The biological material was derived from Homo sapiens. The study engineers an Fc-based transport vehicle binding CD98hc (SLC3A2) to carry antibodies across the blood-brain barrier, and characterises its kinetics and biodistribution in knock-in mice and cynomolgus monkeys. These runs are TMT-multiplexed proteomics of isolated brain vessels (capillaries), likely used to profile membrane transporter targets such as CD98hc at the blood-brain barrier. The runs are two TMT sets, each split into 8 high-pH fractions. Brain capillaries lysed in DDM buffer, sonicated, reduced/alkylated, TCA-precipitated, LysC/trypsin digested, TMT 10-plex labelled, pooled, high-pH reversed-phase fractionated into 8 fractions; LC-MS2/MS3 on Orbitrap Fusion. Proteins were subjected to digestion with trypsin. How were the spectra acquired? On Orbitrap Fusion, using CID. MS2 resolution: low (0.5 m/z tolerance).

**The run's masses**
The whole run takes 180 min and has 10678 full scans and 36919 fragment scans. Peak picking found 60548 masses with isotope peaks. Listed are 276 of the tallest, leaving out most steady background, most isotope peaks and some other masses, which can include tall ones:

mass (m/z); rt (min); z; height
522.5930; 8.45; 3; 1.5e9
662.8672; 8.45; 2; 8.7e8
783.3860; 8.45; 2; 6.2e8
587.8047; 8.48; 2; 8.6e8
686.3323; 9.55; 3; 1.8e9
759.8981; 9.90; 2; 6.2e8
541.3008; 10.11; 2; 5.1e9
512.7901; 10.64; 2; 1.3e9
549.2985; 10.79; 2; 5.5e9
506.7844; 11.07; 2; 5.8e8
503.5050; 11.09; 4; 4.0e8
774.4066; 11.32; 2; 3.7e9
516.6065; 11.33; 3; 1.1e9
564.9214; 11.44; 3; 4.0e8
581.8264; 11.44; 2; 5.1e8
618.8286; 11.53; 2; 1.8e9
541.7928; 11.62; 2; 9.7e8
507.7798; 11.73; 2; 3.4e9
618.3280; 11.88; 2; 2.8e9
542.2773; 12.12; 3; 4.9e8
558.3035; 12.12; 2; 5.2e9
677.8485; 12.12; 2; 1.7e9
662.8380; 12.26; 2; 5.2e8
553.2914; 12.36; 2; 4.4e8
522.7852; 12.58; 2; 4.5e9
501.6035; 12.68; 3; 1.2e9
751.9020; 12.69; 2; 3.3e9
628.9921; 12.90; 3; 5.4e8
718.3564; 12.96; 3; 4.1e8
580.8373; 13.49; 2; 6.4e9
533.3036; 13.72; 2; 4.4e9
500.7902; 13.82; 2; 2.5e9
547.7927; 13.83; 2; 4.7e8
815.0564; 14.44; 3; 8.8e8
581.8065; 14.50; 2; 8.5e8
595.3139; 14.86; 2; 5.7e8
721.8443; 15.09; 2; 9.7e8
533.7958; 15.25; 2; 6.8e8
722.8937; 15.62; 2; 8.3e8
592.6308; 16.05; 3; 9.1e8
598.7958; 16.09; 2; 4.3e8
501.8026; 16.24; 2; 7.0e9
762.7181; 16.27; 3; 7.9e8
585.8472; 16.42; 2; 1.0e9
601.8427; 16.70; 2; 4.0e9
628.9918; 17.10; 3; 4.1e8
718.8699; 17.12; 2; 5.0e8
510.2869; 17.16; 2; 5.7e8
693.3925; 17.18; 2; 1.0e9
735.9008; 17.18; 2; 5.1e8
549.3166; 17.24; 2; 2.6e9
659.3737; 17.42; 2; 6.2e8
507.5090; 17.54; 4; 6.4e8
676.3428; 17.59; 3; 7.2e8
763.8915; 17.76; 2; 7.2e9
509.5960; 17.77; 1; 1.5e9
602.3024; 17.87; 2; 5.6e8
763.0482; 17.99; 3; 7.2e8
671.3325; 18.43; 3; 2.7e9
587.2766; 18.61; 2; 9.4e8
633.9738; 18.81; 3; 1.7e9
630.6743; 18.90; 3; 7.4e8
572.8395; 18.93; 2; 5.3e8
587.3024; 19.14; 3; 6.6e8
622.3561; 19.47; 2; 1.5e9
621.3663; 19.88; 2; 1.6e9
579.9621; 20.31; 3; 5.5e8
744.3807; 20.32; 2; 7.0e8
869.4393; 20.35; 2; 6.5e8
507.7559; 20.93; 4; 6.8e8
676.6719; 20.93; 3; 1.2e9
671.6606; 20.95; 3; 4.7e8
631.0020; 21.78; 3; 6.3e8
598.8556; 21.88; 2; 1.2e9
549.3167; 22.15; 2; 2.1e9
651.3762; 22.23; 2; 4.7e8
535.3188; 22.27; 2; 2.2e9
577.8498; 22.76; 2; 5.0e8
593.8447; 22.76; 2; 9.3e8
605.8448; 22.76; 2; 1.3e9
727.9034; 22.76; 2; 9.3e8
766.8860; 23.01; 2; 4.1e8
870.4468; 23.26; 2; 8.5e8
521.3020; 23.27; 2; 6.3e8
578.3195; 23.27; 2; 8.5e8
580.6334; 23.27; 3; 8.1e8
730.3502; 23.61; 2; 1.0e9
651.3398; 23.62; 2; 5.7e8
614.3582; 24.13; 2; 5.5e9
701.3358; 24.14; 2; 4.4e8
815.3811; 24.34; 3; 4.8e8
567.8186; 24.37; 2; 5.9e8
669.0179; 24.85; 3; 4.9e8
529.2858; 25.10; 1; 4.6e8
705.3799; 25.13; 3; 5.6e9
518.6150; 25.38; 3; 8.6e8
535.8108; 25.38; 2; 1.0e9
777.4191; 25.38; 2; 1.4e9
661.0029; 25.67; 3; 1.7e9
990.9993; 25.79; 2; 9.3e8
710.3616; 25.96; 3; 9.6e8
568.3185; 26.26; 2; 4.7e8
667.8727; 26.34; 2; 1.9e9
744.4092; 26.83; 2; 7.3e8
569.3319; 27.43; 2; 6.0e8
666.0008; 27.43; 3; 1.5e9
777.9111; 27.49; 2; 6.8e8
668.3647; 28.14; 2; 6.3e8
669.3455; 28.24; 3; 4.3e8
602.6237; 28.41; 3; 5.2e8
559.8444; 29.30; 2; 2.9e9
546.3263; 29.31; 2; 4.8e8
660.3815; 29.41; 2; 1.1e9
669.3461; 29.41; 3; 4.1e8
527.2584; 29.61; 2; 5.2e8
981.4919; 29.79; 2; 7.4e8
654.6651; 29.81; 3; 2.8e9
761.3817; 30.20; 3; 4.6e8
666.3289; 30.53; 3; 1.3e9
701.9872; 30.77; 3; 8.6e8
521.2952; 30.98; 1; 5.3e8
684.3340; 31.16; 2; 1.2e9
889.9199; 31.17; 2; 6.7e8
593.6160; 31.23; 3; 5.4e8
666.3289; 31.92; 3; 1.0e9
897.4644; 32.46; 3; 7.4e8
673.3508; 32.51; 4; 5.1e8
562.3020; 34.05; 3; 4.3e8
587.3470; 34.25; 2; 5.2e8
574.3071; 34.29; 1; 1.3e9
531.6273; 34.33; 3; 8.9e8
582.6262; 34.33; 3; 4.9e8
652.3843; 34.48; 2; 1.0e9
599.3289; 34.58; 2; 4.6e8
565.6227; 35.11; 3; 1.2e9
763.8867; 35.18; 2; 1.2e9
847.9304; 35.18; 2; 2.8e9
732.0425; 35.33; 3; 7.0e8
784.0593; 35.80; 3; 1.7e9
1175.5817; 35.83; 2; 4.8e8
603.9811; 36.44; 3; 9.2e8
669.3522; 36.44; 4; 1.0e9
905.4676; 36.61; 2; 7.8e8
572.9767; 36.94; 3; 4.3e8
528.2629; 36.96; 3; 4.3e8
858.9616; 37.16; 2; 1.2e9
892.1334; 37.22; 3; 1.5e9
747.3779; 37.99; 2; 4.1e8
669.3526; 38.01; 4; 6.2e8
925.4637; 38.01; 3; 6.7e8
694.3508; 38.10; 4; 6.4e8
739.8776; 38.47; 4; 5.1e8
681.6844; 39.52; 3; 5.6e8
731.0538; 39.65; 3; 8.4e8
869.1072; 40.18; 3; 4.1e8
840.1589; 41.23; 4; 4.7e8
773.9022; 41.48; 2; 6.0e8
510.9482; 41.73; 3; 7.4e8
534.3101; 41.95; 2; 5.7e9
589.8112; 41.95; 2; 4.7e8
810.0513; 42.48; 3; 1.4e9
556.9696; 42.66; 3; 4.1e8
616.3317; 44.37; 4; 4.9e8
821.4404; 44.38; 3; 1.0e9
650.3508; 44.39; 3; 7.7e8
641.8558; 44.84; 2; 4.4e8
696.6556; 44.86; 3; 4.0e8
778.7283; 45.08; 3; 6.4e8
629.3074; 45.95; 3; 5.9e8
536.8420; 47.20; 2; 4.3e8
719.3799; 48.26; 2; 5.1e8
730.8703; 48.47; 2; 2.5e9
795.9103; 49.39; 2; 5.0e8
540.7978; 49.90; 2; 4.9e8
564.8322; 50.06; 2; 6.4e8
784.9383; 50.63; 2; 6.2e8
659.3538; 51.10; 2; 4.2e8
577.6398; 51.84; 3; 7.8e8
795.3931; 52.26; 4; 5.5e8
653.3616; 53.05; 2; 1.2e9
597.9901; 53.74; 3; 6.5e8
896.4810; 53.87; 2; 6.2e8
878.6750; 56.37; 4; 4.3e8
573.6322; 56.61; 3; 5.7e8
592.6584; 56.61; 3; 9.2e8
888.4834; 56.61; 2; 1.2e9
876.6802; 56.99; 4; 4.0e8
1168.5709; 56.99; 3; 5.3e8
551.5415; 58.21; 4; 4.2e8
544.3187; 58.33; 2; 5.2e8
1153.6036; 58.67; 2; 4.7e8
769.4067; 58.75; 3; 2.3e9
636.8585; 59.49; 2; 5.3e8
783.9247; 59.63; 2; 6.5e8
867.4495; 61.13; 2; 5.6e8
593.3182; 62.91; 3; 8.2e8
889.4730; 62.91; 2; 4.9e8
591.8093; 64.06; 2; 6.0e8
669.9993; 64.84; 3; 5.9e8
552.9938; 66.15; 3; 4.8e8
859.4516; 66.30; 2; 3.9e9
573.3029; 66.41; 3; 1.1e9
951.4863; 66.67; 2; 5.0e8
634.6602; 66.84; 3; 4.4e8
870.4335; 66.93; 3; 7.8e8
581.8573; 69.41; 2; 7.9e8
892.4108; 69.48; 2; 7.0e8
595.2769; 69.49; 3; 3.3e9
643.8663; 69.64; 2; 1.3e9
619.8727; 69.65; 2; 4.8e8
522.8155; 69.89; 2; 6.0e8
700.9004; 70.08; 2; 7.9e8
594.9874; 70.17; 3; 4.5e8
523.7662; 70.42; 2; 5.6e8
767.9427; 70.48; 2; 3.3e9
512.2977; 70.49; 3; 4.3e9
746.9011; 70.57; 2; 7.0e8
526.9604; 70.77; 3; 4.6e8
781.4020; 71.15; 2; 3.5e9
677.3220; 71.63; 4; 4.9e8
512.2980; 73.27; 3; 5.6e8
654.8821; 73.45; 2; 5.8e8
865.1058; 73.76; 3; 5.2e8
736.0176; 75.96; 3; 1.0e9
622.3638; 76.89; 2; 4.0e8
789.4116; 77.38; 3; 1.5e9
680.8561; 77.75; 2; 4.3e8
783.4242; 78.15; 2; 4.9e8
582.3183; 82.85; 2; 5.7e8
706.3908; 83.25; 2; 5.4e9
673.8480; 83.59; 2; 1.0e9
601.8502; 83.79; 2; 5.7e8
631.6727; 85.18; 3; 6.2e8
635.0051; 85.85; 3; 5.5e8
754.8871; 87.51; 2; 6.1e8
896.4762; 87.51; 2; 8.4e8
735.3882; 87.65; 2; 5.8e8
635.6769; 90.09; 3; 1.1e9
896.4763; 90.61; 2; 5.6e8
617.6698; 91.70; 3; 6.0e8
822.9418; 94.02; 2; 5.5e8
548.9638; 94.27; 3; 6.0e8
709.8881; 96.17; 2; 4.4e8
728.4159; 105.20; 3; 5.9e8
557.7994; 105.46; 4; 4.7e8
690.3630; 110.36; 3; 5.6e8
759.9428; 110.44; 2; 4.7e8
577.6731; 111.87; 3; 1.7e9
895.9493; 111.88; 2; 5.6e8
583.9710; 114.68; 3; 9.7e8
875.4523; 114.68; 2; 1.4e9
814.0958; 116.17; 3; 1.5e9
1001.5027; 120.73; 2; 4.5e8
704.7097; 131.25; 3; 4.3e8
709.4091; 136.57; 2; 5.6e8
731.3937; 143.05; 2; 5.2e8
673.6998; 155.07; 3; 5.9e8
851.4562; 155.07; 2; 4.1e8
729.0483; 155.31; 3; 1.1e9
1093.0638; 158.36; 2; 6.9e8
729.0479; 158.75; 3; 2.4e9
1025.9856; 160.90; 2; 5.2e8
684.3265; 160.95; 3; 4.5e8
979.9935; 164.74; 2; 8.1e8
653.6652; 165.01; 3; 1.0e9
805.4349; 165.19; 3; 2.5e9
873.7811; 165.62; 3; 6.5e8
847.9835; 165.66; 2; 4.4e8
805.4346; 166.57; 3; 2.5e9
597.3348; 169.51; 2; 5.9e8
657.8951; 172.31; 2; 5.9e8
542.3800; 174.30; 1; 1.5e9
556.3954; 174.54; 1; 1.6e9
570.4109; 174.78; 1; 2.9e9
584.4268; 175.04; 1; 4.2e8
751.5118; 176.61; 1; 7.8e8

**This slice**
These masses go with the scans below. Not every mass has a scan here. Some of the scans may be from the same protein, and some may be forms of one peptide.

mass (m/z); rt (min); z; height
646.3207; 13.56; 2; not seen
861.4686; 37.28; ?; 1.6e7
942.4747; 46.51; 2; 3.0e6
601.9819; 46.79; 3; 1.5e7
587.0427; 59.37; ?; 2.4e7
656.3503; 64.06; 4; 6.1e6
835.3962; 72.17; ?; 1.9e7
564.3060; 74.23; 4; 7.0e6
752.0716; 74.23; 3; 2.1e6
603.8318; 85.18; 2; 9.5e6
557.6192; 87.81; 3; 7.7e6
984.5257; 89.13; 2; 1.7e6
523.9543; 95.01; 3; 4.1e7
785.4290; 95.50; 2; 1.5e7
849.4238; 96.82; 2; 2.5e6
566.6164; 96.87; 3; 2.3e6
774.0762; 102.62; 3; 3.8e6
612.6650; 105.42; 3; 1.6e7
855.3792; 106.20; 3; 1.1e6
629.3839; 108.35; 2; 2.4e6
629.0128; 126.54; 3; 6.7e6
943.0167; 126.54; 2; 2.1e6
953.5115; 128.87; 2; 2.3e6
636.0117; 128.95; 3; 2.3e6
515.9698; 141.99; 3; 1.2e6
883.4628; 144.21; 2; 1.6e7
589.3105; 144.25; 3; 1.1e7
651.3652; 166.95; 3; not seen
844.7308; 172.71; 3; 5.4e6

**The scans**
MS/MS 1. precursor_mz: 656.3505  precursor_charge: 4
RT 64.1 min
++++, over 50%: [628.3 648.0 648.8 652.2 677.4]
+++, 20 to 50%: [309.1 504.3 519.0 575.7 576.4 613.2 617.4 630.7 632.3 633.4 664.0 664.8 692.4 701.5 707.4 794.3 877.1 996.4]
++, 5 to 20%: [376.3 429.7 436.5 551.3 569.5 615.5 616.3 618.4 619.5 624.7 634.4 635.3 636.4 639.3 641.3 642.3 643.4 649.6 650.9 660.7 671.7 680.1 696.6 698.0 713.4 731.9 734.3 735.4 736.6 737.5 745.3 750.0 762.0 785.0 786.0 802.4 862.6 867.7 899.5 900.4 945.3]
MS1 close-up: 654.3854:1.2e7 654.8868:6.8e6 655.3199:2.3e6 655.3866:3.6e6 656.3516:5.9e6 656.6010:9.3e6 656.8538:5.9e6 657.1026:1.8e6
Rank 1: (+229.16)-ITVVAGEHNIEETEHTEQK(+229.16)
P(correct): 0.99
Assigned peaks: parent-H2O++++ at 652.2, b(9)++ or y(12)+++ at 575.7, y(3) at 633.4, y(11)++ at 794.3, b(15)+++ at 630.7, b(8)++ at 519.0, b(10)++ at 632.3, y(2) at 504.3, y(1) at 376.3, b(15)++ at 945.3, y(4) at 734.3, b(7) at 899.5, b(5) at 713.4, b(4) at 642.3, y(3) isotope at 634.4, y(12)++ at 862.6

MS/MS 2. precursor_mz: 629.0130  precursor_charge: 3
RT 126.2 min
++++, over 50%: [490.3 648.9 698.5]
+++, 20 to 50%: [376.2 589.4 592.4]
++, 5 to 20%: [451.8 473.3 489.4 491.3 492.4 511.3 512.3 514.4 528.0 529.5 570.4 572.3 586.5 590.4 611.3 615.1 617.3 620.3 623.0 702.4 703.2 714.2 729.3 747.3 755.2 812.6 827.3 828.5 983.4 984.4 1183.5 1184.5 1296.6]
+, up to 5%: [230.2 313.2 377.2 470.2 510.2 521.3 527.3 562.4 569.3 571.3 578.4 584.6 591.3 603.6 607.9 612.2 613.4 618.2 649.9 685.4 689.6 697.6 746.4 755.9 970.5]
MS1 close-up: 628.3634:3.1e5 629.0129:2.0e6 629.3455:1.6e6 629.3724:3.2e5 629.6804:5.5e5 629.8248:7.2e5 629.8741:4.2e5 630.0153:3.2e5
Rank 1: NENQEVIGVAELVNK(+229.16)
P(correct): 0.99
Assigned peaks: b(13)++ at 698.5, b(12)++ at 648.9, y(2) at 490.3, y(3) at 589.4, b(11)++ at 592.4, y(1) at 376.2, parent-H2O+++ at 623.0, b(9) at 983.4, b(9)++ or y(7)-H2O++ at 492.4, b(11) at 1183.5, b(10)++ at 528.0, y(2) isotope at 491.3, b(7) at 827.3, y(6)++ at 451.8, y(2)-NH3 at 473.3, y(8)++ at 529.5, y(3)-NH3 at 572.3, b(6) at 714.2, y(9)++ at 586.5, b(11) isotope at 1184.5, y(3) isotope at 590.4, y(4) at 702.4, b(9) isotope at 984.4, b(12) at 1296.6, b(5) at 615.1, y(4)-NH3 at 685.4, y(1) isotope at 377.2, b(14)-H2O++ at 746.4

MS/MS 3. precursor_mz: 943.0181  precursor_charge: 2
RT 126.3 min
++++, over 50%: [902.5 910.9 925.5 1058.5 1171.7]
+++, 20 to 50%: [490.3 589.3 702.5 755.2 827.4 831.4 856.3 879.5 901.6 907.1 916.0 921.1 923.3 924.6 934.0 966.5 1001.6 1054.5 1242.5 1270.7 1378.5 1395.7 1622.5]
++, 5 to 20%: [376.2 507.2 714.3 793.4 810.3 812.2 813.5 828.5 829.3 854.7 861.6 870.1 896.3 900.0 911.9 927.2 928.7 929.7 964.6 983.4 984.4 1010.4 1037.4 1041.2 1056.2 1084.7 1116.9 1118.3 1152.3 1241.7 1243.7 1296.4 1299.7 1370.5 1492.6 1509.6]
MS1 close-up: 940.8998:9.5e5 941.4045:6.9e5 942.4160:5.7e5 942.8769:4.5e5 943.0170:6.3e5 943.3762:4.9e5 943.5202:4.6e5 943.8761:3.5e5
Same neutral mass as scan 2, at another charge and at about the same time. Shared peaks include scan 2's b(6), b(7), b(9), y(1), y(2), y(3) and y(4).
Rank 1: NENQEVIGVAELVNK(+229.16)
P(correct): 0.99
Assigned peaks: y(8) at 1058.5, y(6) at 902.5, y(9) at 1171.7, parent-H2O++ at 934.0, b(7) at 827.4, b(13) at 1395.7, y(5) at 831.4, y(4) at 702.5, y(2) at 490.3, y(7) at 1001.6, y(3) at 589.3, b(9)-NH3 at 966.5, y(10) at 1270.7, b(10) at 1054.5, b(9) at 983.4, y(1) at 376.2, b(7)-NH3 at 810.3, b(14) at 1509.6, b(10)-NH3 at 1037.4, b(6) at 714.3, y(5)-H2O at 813.5, b(7) isotope at 828.5

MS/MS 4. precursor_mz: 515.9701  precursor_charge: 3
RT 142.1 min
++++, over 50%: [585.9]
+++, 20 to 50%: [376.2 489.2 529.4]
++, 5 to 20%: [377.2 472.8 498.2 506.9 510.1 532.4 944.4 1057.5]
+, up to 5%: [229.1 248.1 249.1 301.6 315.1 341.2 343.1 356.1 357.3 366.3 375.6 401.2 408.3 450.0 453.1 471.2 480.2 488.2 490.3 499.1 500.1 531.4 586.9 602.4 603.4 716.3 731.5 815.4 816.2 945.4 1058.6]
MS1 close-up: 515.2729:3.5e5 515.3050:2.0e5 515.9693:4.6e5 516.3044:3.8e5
Rank 1: DMRQTVAVGVIK(+229.16)
P(correct): 0.90
Assigned peaks: b(11)++ at 585.9, y(1) at 376.2, b(10)++ at 529.4, y(2) at 489.2, parent-H2O+++ at 510.1, b(10) at 1057.5, y(1) isotope at 377.2, y(2) isotope at 490.3, y(6) at 815.4, b(10) isotope at 1058.6, b(6)++ at 366.3, y(6) isotope at 816.2

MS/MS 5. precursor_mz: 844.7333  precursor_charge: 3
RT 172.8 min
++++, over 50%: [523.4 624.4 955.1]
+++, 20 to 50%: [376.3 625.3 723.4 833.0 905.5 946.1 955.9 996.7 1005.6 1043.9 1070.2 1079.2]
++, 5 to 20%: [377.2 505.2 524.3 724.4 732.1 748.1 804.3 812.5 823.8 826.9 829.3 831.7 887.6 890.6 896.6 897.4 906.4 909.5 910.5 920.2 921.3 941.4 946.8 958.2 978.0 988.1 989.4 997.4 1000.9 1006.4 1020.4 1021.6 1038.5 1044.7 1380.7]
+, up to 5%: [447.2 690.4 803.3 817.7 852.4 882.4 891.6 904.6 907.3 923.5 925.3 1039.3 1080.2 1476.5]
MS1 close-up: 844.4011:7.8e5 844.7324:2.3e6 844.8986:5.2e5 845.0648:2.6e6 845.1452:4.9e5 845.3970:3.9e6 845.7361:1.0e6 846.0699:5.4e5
Rank 1: ESDDPM(+15.99)AYIHFTAEGEVTFK(+229.16)
P(correct): 0.80
Other possibilities: ESDDP(+15.99)MAYIHFTAEGEVTFK(+229.16) [0.20]
Same sequence; the site is what is uncertain.
Assigned peaks for the leading candidate: y(3) at 624.4, b(17)++ at 955.1, y(2) at 523.4, b(16)++ at 905.5, b(18)++ at 1005.6, b(19)++ at 1079.2, y(3) isotope at 625.3, y(1) at 376.3, y(16)++ at 1043.9, b(18)-H2O++ at 996.7, y(4) at 723.4, b(17)-H2O++ at 946.1, b(19)-H2O++ at 1070.2, b(16)-H2O++ at 896.6, b(14)++ at 812.5, y(12)++ at 804.3, y(2) isotope at 524.3, y(11)++ or b(13)++ at 748.1, y(4) isotope at 724.4, y(6) at 909.5, b(9)-H2O at 1020.4, y(6) isotope at 910.5, y(2)-H2O at 505.2, y(1) isotope at 377.2, b(13)-H2O at 1476.5, y(5) at 852.4, b(4) at 447.2, b(8) at 925.3

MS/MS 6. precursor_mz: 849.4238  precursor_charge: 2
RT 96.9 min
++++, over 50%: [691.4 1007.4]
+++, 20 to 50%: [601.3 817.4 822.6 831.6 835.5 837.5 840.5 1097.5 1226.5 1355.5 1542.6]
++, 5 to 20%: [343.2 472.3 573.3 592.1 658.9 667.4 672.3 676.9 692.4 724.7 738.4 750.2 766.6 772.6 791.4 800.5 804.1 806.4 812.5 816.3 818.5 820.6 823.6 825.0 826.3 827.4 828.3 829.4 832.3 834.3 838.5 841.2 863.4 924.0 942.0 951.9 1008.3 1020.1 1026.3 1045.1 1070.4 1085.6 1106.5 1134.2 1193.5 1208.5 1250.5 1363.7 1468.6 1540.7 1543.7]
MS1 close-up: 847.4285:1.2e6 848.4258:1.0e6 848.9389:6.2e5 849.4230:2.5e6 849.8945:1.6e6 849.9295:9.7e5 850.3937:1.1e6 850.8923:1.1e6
Rank 1: (+229.16)-IEEAYGDVSGLC(+57.02)R
P(correct): 0.99
Assigned peaks: b(7) at 1007.4, y(6) at 691.4, b(5)-H2O at 817.4, y(12) at 1355.5, parent-H2O++ at 840.5, b(3) at 601.3, y(10) at 1097.5, y(11) at 1226.5, b(5) at 835.5, y(9) at 1026.3, y(8) at 863.4, b(4) at 672.3, b(7) isotope at 1008.3, b(5)-H2O isotope at 818.5, b(9) at 1193.5, b(1) at 343.2, b(2) at 472.3, y(5) at 592.1, b(11) at 1363.7, b(8) at 1106.5, b(10) at 1250.5, y(11)-H2O at 1208.5, a(3) at 573.3, y(7) at 806.4, y(6) isotope at 692.4

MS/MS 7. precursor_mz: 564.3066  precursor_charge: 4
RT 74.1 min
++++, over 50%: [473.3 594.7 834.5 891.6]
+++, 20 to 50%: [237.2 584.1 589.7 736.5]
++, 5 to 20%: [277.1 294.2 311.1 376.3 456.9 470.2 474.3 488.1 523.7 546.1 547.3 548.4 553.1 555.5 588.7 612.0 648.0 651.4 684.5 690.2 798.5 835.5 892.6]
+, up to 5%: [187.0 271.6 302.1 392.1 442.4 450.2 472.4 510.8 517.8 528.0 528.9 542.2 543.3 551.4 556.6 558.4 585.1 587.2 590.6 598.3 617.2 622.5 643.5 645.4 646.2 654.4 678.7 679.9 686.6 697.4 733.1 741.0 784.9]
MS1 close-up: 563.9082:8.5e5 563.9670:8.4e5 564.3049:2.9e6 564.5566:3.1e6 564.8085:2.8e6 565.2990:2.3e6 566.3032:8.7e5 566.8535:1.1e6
Rank 1: GEDSVPDTVHHVVVPVNPK(+229.16)
P(correct): 0.99
Assigned peaks: b(17)+++ at 594.7, b(16)++ at 834.5, y(2) at 473.3, b(17)++ at 891.6, y(2)++ at 237.2, y(14)+++ at 589.7, b(14)++ at 736.5, y(1) at 376.3, y(3)++ at 294.2, b(5) at 488.1, b(15)+++ at 523.7, y(2) isotope at 474.3, b(5)-H2O at 470.2, b(3) at 302.1, y(3) at 587.2, b(15)++ at 784.9, b(2) at 187.0

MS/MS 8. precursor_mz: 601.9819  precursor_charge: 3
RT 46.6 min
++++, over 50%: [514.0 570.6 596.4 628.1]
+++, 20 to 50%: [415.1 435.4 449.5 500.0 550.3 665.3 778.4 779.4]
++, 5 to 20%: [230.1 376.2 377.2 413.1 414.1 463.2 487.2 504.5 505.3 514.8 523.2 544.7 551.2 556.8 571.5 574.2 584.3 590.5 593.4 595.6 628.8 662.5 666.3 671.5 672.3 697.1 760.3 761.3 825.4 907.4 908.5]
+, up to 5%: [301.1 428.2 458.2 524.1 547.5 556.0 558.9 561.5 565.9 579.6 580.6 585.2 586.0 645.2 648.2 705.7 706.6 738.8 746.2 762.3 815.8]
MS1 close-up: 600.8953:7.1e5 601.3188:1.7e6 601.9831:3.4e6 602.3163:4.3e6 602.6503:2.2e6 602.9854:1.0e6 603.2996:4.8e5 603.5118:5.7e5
Rank 1: (+229.16)-VVGC(+57.02)DHELDSSK(+229.16)
P(correct): 0.99
Assigned peaks: b(7)++ at 514.0, b(9)++ at 628.1, b(8)++ at 570.6, y(3) at 550.3, b(6)++ at 449.5, y(4) at 665.3, y(5) at 778.4, y(1) at 376.2, y(7)++ at 523.2, y(4) isotope at 666.3, b(5) at 760.3, y(3) isotope at 551.2, y(2) at 463.2, b(10)++ at 671.5, b(5) isotope at 761.3, y(6) at 907.4, b(2) at 428.2, a(1) at 301.1

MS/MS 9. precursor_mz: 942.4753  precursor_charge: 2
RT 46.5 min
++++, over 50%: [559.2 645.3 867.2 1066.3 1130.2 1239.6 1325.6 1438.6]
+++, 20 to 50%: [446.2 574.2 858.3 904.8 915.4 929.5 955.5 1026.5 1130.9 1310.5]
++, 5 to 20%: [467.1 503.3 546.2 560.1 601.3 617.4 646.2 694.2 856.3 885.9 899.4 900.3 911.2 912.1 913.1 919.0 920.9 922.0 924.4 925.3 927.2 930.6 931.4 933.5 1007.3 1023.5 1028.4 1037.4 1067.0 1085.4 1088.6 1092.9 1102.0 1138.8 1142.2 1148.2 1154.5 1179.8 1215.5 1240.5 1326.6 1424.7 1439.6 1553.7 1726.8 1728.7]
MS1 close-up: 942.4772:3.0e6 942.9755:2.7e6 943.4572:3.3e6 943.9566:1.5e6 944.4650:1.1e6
Rank 1: (+229.16)-TDGAAPNVAPSDVGGGGGR
P(correct): 0.99
Assigned peaks: y(14) at 1239.6, y(7) at 559.2, y(17) at 1438.6, b(12) at 1325.6, b(5) at 645.3, y(10) at 858.3, b(2) at 446.2, b(4) at 574.2, b(9) at 1026.5, y(15) at 1310.5, y(11) at 929.5, b(8) at 955.5, y(14) isotope at 1240.5, a(5) at 617.4, y(17) isotope at 1439.6, b(7) at 856.3, y(11) isotope at 930.6, a(4) at 546.2, b(3) at 503.3, parent-H2O++ at 933.5, b(5) isotope at 646.2, y(7) isotope at 560.1, b(13) at 1424.7, y(12) at 1028.4, b(12) isotope at 1326.6, y(18) at 1553.7

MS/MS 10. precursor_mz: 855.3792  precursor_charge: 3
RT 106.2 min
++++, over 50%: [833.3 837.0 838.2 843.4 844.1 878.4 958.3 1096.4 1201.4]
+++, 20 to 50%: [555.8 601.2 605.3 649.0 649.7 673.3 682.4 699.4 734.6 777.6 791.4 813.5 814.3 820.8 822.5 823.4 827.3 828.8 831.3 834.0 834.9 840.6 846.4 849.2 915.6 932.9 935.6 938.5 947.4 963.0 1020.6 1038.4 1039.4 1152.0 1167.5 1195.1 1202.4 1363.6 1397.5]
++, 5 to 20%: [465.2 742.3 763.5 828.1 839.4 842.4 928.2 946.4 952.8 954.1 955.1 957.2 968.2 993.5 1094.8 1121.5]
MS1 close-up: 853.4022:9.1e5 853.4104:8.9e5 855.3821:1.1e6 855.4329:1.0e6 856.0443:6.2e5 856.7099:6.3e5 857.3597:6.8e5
Rank 1: (+229.16)-C(+57.02)GGDGTTC(+57.02)YPVAGTFDAN(+0.98)DLSR
P(correct): 0.75
Other possibilities: something unlisted [0.25]
Assigned peaks: b(9) at 1201.4, b(7) at 878.4, y(10) at 1096.4, b(12)++ at 734.6, y(7) at 791.4, b(20)++ at 1152.0, y(13)++ at 682.4, b(14)++ at 814.3, y(11) at 1167.5, y(8) at 938.5, b(11)++ at 699.4, y(9) at 1039.4, y(5) at 605.3, b(4)-H2O or b(9)++ at 601.2, b(9) isotope at 1202.4, y(13) at 1363.6, b(8) at 1038.4, b(11) at 1397.5, b(13)++ at 763.5

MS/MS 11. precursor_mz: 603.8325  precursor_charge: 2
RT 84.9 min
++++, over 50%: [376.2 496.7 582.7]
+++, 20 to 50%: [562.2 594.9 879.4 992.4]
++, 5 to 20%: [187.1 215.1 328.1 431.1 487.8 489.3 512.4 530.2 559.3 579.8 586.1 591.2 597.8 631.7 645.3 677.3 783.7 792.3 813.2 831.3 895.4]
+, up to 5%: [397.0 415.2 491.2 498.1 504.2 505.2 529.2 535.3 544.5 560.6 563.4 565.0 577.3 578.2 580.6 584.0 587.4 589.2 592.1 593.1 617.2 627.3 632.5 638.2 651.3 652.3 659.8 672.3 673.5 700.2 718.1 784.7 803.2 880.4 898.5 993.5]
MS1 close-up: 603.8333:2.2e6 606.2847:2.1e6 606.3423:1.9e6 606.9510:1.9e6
Rank 1: TILSDDWK(+229.16)
P(correct): 0.99
Assigned peaks: y(6)++ at 496.7, y(1) at 376.2, y(5) at 879.4, y(6) at 992.4, parent-H2O++ at 594.9, y(2) at 562.2, y(3) at 677.3, y(4) at 792.3, b(7) at 831.3, b(2) at 215.1, b(6) at 645.3, b(3) at 328.1, b(5) at 530.2, a(2) at 187.1, b(7)-H2O at 813.2, y(6) isotope at 993.5, y(2) isotope at 563.4, b(6)-H2O at 627.3, b(4) at 415.2, y(5) isotope at 880.4

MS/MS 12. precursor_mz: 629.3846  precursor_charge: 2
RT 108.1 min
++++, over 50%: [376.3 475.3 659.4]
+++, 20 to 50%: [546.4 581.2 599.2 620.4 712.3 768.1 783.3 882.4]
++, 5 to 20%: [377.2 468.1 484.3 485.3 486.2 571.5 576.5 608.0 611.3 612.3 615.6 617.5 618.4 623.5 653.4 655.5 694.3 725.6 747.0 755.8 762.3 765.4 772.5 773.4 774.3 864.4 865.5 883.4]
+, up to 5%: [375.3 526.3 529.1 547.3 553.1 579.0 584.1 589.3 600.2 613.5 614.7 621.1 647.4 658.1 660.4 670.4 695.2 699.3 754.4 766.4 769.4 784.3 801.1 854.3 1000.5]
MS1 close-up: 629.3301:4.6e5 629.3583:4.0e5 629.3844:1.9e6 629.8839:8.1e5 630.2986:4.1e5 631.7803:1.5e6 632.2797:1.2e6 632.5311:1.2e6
Rank 1: EQDLILAVK(+229.16)
P(correct): 0.99
Assigned peaks: y(1) at 376.3, y(4) at 659.4, y(2) at 475.3, y(3) at 546.4, b(8) at 882.4, b(5) at 599.2, b(7) at 783.3, b(5)-H2O at 581.2, b(6) at 712.3, parent-H2O++ at 620.4, b(7)-H2O at 765.4, b(8)-H2O at 864.4, b(6)-H2O at 694.3, y(5) at 772.5, b(4)-H2O at 468.1, b(8) isotope at 883.4, y(1) isotope at 377.2, y(5) isotope at 773.4, b(4) at 486.2, b(7) isotope at 784.3, b(5) isotope at 600.2, y(4) isotope at 660.4, y(7) at 1000.5, y(3) isotope at 547.3

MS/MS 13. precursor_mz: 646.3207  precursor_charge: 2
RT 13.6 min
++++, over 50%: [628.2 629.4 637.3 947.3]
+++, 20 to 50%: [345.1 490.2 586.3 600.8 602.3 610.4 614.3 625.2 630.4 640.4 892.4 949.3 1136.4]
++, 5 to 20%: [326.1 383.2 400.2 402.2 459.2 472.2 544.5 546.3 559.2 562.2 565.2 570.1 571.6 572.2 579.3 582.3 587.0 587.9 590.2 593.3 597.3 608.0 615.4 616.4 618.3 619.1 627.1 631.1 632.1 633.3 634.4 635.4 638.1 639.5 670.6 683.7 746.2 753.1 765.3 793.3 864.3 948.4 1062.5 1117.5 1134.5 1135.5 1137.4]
Rank 1: (+229.16)-DGGSSC(+57.02)VGPAR
P(correct): 0.90
Assigned peaks: parent-H2O++ at 637.3, y(10) at 947.3, b(7) at 892.4, b(1) at 345.1, b(8) at 949.3, b(10) at 1117.5, b(2) at 402.2, b(6) at 793.3, b(3) at 459.2, y(4) at 400.2, b(4) at 546.3, y(7) at 746.2, y(10) isotope at 948.4

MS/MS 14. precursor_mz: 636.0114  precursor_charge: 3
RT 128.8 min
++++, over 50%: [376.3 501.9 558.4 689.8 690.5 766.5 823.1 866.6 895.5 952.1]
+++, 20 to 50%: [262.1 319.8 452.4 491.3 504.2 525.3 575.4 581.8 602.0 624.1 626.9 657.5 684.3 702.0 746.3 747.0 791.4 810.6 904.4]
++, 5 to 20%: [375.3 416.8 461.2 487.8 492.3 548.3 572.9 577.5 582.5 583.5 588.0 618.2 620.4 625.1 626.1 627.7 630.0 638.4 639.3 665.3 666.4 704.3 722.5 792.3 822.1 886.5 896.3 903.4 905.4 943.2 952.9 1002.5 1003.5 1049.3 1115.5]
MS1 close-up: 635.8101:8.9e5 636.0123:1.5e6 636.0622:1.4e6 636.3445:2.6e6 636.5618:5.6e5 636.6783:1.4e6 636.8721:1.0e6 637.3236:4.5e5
Rank 1: (+229.16)-IIGGDM(+15.99)AVLSEAELSR
P(correct): 0.99
Assigned peaks: b(8)++ at 501.9, b(14)++ at 823.1, b(9)++ at 558.4, b(15)++ at 866.6, b(13)++ at 766.5, b(12)++ at 702.0, y(7) at 791.4, y(5) at 575.4, y(8) at 904.4, b(10)++ at 602.0, y(4) at 504.2, y(2) at 262.1, y(6) at 704.3, y(3) at 375.3, b(8) at 1002.5, b(7) at 903.4, y(8) isotope at 905.4, y(7) isotope at 792.3, b(9) at 1115.5

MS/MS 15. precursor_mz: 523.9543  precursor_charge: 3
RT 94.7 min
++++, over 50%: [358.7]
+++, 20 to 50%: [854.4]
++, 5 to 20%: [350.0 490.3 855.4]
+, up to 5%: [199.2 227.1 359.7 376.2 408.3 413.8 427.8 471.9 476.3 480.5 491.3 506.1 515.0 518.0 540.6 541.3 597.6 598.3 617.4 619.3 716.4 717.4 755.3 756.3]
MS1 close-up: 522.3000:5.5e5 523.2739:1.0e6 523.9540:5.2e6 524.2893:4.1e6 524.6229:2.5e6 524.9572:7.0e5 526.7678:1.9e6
Rank 1: DIHELFVPENK(+229.16)
P(correct): 0.99
Assigned peaks: y(4)++ at 358.7, b(7) at 854.4, b(7) isotope at 855.4, y(2) at 490.3, y(4) at 716.4, y(5)++ at 408.3, b(6) at 755.3, b(7)++ at 427.8, b(9)++ at 540.6, y(1) at 376.2, b(8)++ at 476.3, y(3) at 619.3, b(6) isotope at 756.3, y(2) isotope at 491.3, y(4) isotope at 717.4

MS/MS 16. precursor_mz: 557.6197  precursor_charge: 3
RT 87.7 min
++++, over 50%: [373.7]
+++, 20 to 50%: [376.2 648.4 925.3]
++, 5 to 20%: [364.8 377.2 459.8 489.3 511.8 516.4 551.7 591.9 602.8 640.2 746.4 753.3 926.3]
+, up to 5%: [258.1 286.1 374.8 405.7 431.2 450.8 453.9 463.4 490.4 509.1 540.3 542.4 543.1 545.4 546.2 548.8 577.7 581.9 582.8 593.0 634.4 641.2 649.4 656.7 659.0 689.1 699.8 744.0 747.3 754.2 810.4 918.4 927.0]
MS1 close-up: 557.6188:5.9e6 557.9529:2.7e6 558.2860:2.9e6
Rank 1: HEELMLGDPC(+57.02)LK(+229.16)
P(correct): 0.99
Assigned peaks: y(4)++ at 373.7, b(8) at 925.3, b(11)++ at 648.4, y(1) at 376.2, b(8) isotope at 926.3, parent-H2O+++ at 551.7, b(10)++ at 591.9, y(6)++ at 459.8, y(2) at 489.3, b(5) at 640.2, y(7)++ at 516.4, b(6) at 753.3, b(9)++ at 511.8, y(4) at 746.4, y(5)++ at 431.2, b(10)-H2O++ at 582.8, b(8)++ at 463.4, b(7) at 810.4, b(6) isotope at 754.2, b(5) isotope at 641.2, y(4) isotope at 747.3, y(2) isotope at 490.4, y(6) at 918.4

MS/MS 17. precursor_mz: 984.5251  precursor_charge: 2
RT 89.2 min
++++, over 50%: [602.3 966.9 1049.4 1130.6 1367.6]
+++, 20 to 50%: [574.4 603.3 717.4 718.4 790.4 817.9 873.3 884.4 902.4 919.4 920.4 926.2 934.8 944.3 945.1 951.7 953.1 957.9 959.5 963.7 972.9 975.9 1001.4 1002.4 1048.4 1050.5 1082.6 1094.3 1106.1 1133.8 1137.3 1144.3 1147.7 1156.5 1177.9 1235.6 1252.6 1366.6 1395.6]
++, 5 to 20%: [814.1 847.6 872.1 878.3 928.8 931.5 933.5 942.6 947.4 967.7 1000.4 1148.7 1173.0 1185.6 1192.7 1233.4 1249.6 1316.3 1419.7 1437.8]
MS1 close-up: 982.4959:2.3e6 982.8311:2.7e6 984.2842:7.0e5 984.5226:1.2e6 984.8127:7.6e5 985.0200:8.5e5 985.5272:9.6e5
Rank 1: YIAIASTTVETTDPEK(+229.16)
P(correct): 0.85
Other possibilities: something unlisted [0.15]
Assigned peaks: y(3) at 602.3, b(10) at 1049.4, y(4) at 717.4, y(7) at 1048.4, y(6) at 919.4, b(10) isotope at 1050.5, y(8)++ at 574.4, y(3) isotope at 603.3, b(13) at 1366.6, b(9)-H2O or y(6)-NH3 at 902.4, y(8) at 1147.7, y(8) isotope at 1148.7

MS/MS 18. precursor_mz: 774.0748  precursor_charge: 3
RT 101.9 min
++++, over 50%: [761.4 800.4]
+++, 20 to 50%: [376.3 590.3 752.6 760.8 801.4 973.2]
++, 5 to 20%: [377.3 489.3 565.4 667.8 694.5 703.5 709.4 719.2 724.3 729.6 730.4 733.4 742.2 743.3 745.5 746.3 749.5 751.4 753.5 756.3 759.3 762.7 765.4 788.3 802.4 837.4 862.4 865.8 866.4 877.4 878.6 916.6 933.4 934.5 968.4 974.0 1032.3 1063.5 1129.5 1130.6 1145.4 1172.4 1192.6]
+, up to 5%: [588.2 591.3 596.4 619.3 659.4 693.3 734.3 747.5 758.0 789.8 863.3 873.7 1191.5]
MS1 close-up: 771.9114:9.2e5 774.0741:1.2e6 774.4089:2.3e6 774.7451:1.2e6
Rank 1: DYIPVEGELLFQPGEAWK(+229.16)
P(correct): 0.60
Other possibilities: something unlisted [0.40]
Assigned peaks: b(17)++ at 973.2, y(1) at 376.3, b(4) at 489.3, b(7)-H2O at 756.3, b(10)++ at 565.4, y(10)++ at 709.4, b(10) at 1129.5, b(10) isotope at 1130.6, b(13)++ at 751.4, y(1) isotope at 377.3, y(8) at 1191.5, b(5) at 588.2

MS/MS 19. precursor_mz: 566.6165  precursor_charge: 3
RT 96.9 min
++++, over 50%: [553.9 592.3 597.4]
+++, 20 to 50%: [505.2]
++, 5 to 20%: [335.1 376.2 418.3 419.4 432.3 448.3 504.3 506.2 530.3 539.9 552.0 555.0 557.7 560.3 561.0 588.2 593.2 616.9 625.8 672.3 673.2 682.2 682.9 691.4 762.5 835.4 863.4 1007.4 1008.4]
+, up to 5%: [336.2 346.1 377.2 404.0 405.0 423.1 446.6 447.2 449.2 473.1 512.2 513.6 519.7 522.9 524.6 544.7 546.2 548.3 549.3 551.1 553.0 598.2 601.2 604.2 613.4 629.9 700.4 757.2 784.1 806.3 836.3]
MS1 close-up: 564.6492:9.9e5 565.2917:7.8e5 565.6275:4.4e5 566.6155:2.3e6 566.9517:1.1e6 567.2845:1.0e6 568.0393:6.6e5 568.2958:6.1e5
The same neutral mass as scan 6, in a different charge state and at about the same time. Recurring here: that scan's b(4), b(5), b(7), y(5), y(6), y(7) and y(8).
Rank 1: (+229.16)-IEEAYGDVSGLC(+57.02)R
P(correct): 0.99
Assigned peaks: b(8)++ at 553.9, b(9)++ at 597.4, y(5) at 592.3, y(4) at 505.2, b(11)++ at 682.2, b(10)-H2O++ at 616.9, b(7) at 1007.4, y(5) isotope at 593.2, b(7)++ at 504.3, b(4) at 672.3, b(5)++ at 418.3, y(3) at 448.3, b(12)++ at 762.5, y(8)++ at 432.3, y(2) at 335.1, y(4) isotope at 506.2, y(6) at 691.4, b(5) at 835.4, b(4) isotope at 673.2, y(8) at 863.4, y(7) at 806.3, y(6)++ at 346.1, b(5) isotope at 836.3, y(3) isotope at 449.2

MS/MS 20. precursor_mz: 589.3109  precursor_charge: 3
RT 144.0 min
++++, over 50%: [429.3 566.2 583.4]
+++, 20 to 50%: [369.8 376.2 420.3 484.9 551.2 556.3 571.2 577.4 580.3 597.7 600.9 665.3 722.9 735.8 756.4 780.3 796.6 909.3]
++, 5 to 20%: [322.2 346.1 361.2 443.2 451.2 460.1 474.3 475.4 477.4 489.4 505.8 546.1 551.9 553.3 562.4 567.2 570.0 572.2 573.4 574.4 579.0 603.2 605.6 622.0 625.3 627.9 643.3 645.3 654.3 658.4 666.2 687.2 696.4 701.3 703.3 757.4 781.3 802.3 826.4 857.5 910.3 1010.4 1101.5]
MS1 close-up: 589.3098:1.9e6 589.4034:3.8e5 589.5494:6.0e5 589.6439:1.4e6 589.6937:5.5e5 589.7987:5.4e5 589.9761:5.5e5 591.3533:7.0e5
Rank 1: (+229.16)-NVISLTEDVDEFR
P(correct): 0.99
Assigned peaks: parent-H2O+++ at 583.4, y(4) at 566.2, b(6)++ at 429.3, b(7)-H2O++ at 484.9, b(9)++ at 600.9, y(6) at 780.3, b(12)++ at 796.6, b(5) at 756.4, b(3) at 556.3, b(11)++ at 722.9, b(8)++ at 551.2, b(6)-H2O++ at 420.3, y(7) at 909.3, y(5) at 665.3, y(2) at 322.2, y(6) isotope at 781.3, y(8)++ at 505.8, y(4) isotope at 567.2, b(4) at 643.3, y(8) at 1010.4, b(8) at 1101.5, y(7) isotope at 910.3, b(4)-H2O at 625.3, y(3) at 451.2, y(9)++ at 562.4, b(6) at 857.5, b(5) isotope at 757.4, y(9)-H2O++ at 553.3, y(5) isotope at 666.2, b(2) at 443.2, b(10)++ at 658.4

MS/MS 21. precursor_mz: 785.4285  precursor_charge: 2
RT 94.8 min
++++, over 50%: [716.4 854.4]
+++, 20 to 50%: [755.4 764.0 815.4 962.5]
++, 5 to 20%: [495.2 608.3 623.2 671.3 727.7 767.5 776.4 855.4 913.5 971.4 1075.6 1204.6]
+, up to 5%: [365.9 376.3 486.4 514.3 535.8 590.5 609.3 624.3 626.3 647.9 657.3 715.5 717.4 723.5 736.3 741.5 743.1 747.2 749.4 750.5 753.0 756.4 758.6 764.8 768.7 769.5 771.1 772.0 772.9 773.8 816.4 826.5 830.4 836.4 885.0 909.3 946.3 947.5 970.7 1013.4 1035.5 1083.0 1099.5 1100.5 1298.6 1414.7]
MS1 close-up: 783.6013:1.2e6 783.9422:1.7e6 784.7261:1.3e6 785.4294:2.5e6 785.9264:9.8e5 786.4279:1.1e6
The same neutral mass as scan 15, in a different charge state and at about the same time. Recurring here: scan 15's b(6), b(7), y(1) and y(4).
Rank 1: DIHELFVPENK(+229.16)
P(correct): 0.99
Assigned peaks: y(4) at 716.4, b(7) at 854.4, b(6) at 755.4, y(5) at 815.4, y(6) at 962.5, b(5) at 608.3, parent-H2O++ at 776.4, b(4) at 495.2, y(9)++ at 671.3, y(7) at 1075.6, b(7) isotope at 855.4, y(8) at 1204.6, y(1) at 376.3, b(5) isotope at 609.3, y(5) isotope at 816.4, y(4) isotope at 717.4, b(6) isotope at 756.4, b(7)-H2O at 836.4

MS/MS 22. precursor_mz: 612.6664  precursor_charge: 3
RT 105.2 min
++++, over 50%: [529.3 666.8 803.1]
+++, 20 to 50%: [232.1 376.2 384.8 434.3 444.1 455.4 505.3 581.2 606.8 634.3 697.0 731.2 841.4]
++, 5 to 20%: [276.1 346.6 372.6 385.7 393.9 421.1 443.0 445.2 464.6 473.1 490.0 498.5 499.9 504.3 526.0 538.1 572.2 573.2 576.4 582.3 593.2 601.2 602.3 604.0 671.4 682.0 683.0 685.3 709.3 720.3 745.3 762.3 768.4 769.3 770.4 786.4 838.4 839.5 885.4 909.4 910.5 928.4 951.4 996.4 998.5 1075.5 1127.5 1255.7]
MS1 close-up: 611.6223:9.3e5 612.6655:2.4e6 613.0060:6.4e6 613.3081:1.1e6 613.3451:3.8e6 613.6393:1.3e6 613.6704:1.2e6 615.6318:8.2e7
Rank 1: (+229.16)-AGDVITVLEQHPDGR
P(correct): 0.99
Assigned peaks: b(13)++ at 803.1, b(7)-H2O++ at 434.3, b(11)++ at 697.0, y(4) at 444.1, y(2) at 232.1, parent-H2O+++ at 606.8, y(5) at 581.2, y(12)+++ at 455.4, y(7) at 838.4, b(6)-H2O or y(14)++ at 768.4, y(8) at 951.4, b(7) at 885.4, b(5) at 685.3, b(10) at 1255.7, y(6) at 709.3, b(4) at 572.2, b(6) at 786.4, b(3) at 473.1, y(7) isotope at 839.5, b(9) at 1127.5, y(10)++ at 576.4, b(8)++ at 499.9, b(12)++ at 745.3, b(8) at 998.5, y(5) isotope at 582.3

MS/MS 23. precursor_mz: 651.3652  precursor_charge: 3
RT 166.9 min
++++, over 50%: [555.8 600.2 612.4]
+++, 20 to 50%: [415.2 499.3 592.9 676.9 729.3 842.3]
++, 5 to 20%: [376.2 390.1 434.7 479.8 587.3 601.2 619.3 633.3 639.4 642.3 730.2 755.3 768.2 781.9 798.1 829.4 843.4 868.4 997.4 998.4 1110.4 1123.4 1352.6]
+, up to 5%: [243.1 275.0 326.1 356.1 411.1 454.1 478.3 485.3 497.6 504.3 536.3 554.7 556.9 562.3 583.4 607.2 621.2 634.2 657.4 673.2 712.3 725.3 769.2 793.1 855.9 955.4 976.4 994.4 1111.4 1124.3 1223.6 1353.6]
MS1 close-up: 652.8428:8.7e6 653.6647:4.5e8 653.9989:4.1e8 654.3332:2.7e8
Rank 1: EVEPALELLEPIDQK(+229.16)
P(correct): 0.99
Assigned peaks: y(8)++ at 592.9, y(5)++ at 415.2, b(7) at 768.2, y(6)++ at 479.8, b(6) at 639.4, y(5) at 829.4, b(10) at 1123.4, y(1) at 376.2, y(3) at 619.3, y(12)++ at 798.1, b(7) isotope at 769.2, b(9) at 994.4, b(6)-H2O at 621.2, y(7)++ at 536.3, y(2) at 504.3, b(9)-H2O at 976.4, y(9)++ at 657.4, b(10)++ at 562.3, b(10) isotope at 1124.3

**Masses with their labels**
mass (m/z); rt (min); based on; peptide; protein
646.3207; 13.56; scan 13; (+229.16)-DGGSSC(+57.02)VGPAR; PAPLN
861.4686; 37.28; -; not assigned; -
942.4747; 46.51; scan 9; (+229.16)-TDGAAPNVAPSDVGGGGGR; CNTN1
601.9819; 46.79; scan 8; (+229.16)-VVGC(+57.02)DHELDSSK(+229.16); PAPLN
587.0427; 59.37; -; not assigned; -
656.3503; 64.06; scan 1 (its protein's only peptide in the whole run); (+229.16)-ITVVAGEHNIEETEHTEQK(+229.16); F9 (rests on one peptide)
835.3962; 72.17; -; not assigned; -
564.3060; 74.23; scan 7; GEDSVPDTVHHVVVPVNPK(+229.16); DDX1
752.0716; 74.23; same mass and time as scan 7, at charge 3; GEDSVPDTVHHVVVPVNPK(+229.16); DDX1
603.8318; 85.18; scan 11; TILSDDWK(+229.16); CNTN1
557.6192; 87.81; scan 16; HEELMLGDPC(+57.02)LK(+229.16); EPRS1
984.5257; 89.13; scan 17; YIAIASTTVETTDPEK(+229.16); GDI1
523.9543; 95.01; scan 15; DIHELFVPENK(+229.16); PAPSS2
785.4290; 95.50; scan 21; DIHELFVPENK(+229.16); PAPSS2
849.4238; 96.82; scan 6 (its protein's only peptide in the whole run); (+229.16)-IEEAYGDVSGLC(+57.02)R; ATP2B3 (rests on one peptide)
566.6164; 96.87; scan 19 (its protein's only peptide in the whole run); (+229.16)-IEEAYGDVSGLC(+57.02)R; ATP2B3 (rests on one peptide)
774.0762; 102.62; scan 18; DYIPVEGELLFQPGEAWK(+229.16) (uncertain); ITGB4, if the peptide is right
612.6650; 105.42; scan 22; (+229.16)-AGDVITVLEQHPDGR; CASKIN2
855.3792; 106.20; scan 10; (+229.16)-C(+57.02)GGDGTTC(+57.02)YPVAGTFDAN(+0.98)DLSR (uncertain); PAPLN, if the peptide is right
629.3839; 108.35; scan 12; EQDLILAVK(+229.16); CASKIN2
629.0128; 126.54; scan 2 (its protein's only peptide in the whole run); NENQEVIGVAELVNK(+229.16); PDE2A (rests on one peptide)
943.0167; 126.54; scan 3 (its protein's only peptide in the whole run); NENQEVIGVAELVNK(+229.16); PDE2A (rests on one peptide)
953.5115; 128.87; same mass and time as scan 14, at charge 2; (+229.16)-IIGGDM(+15.99)AVLSEAELSR; PAPLN
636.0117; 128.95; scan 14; (+229.16)-IIGGDM(+15.99)AVLSEAELSR; PAPLN
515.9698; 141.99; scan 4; DMRQTVAVGVIK(+229.16); EEF1A1 (or a close relative)
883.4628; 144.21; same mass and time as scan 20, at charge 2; (+229.16)-NVISLTEDVDEFR; ITGB4
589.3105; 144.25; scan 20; (+229.16)-NVISLTEDVDEFR; ITGB4
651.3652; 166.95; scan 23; EVEPALELLEPIDQK(+229.16); GDI1
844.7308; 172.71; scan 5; ESDDPM(+15.99)AYIHFTAEGEVTFK(+229.16) (site uncertain); HSP90B1

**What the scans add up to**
- Scans 8, 13 and 14: 3 peptides of Papilin (PAPLN, O95428). These scans cover residues 59-69, 156-167 and 994-1009 of its 1278 residues. Scan 10 may belong here too.
- Scans 9 and 11: 2 peptides of Contactin-1 (CNTN1, Q12860). These scans cover residues 643-650 and 701-719 of its 1018 residues.
- Scans 12 and 22: 2 peptides of Caskin-2 (CASKIN2, Q8WXE0). These scans cover residues 4-12 and 305-319 of its 1202 residues.
- Scans 17 and 23: 2 peptides of Rab GDP dissociation inhibitor alpha (GDI1, P31150). These scans cover residues 349-379 of its 447 residues.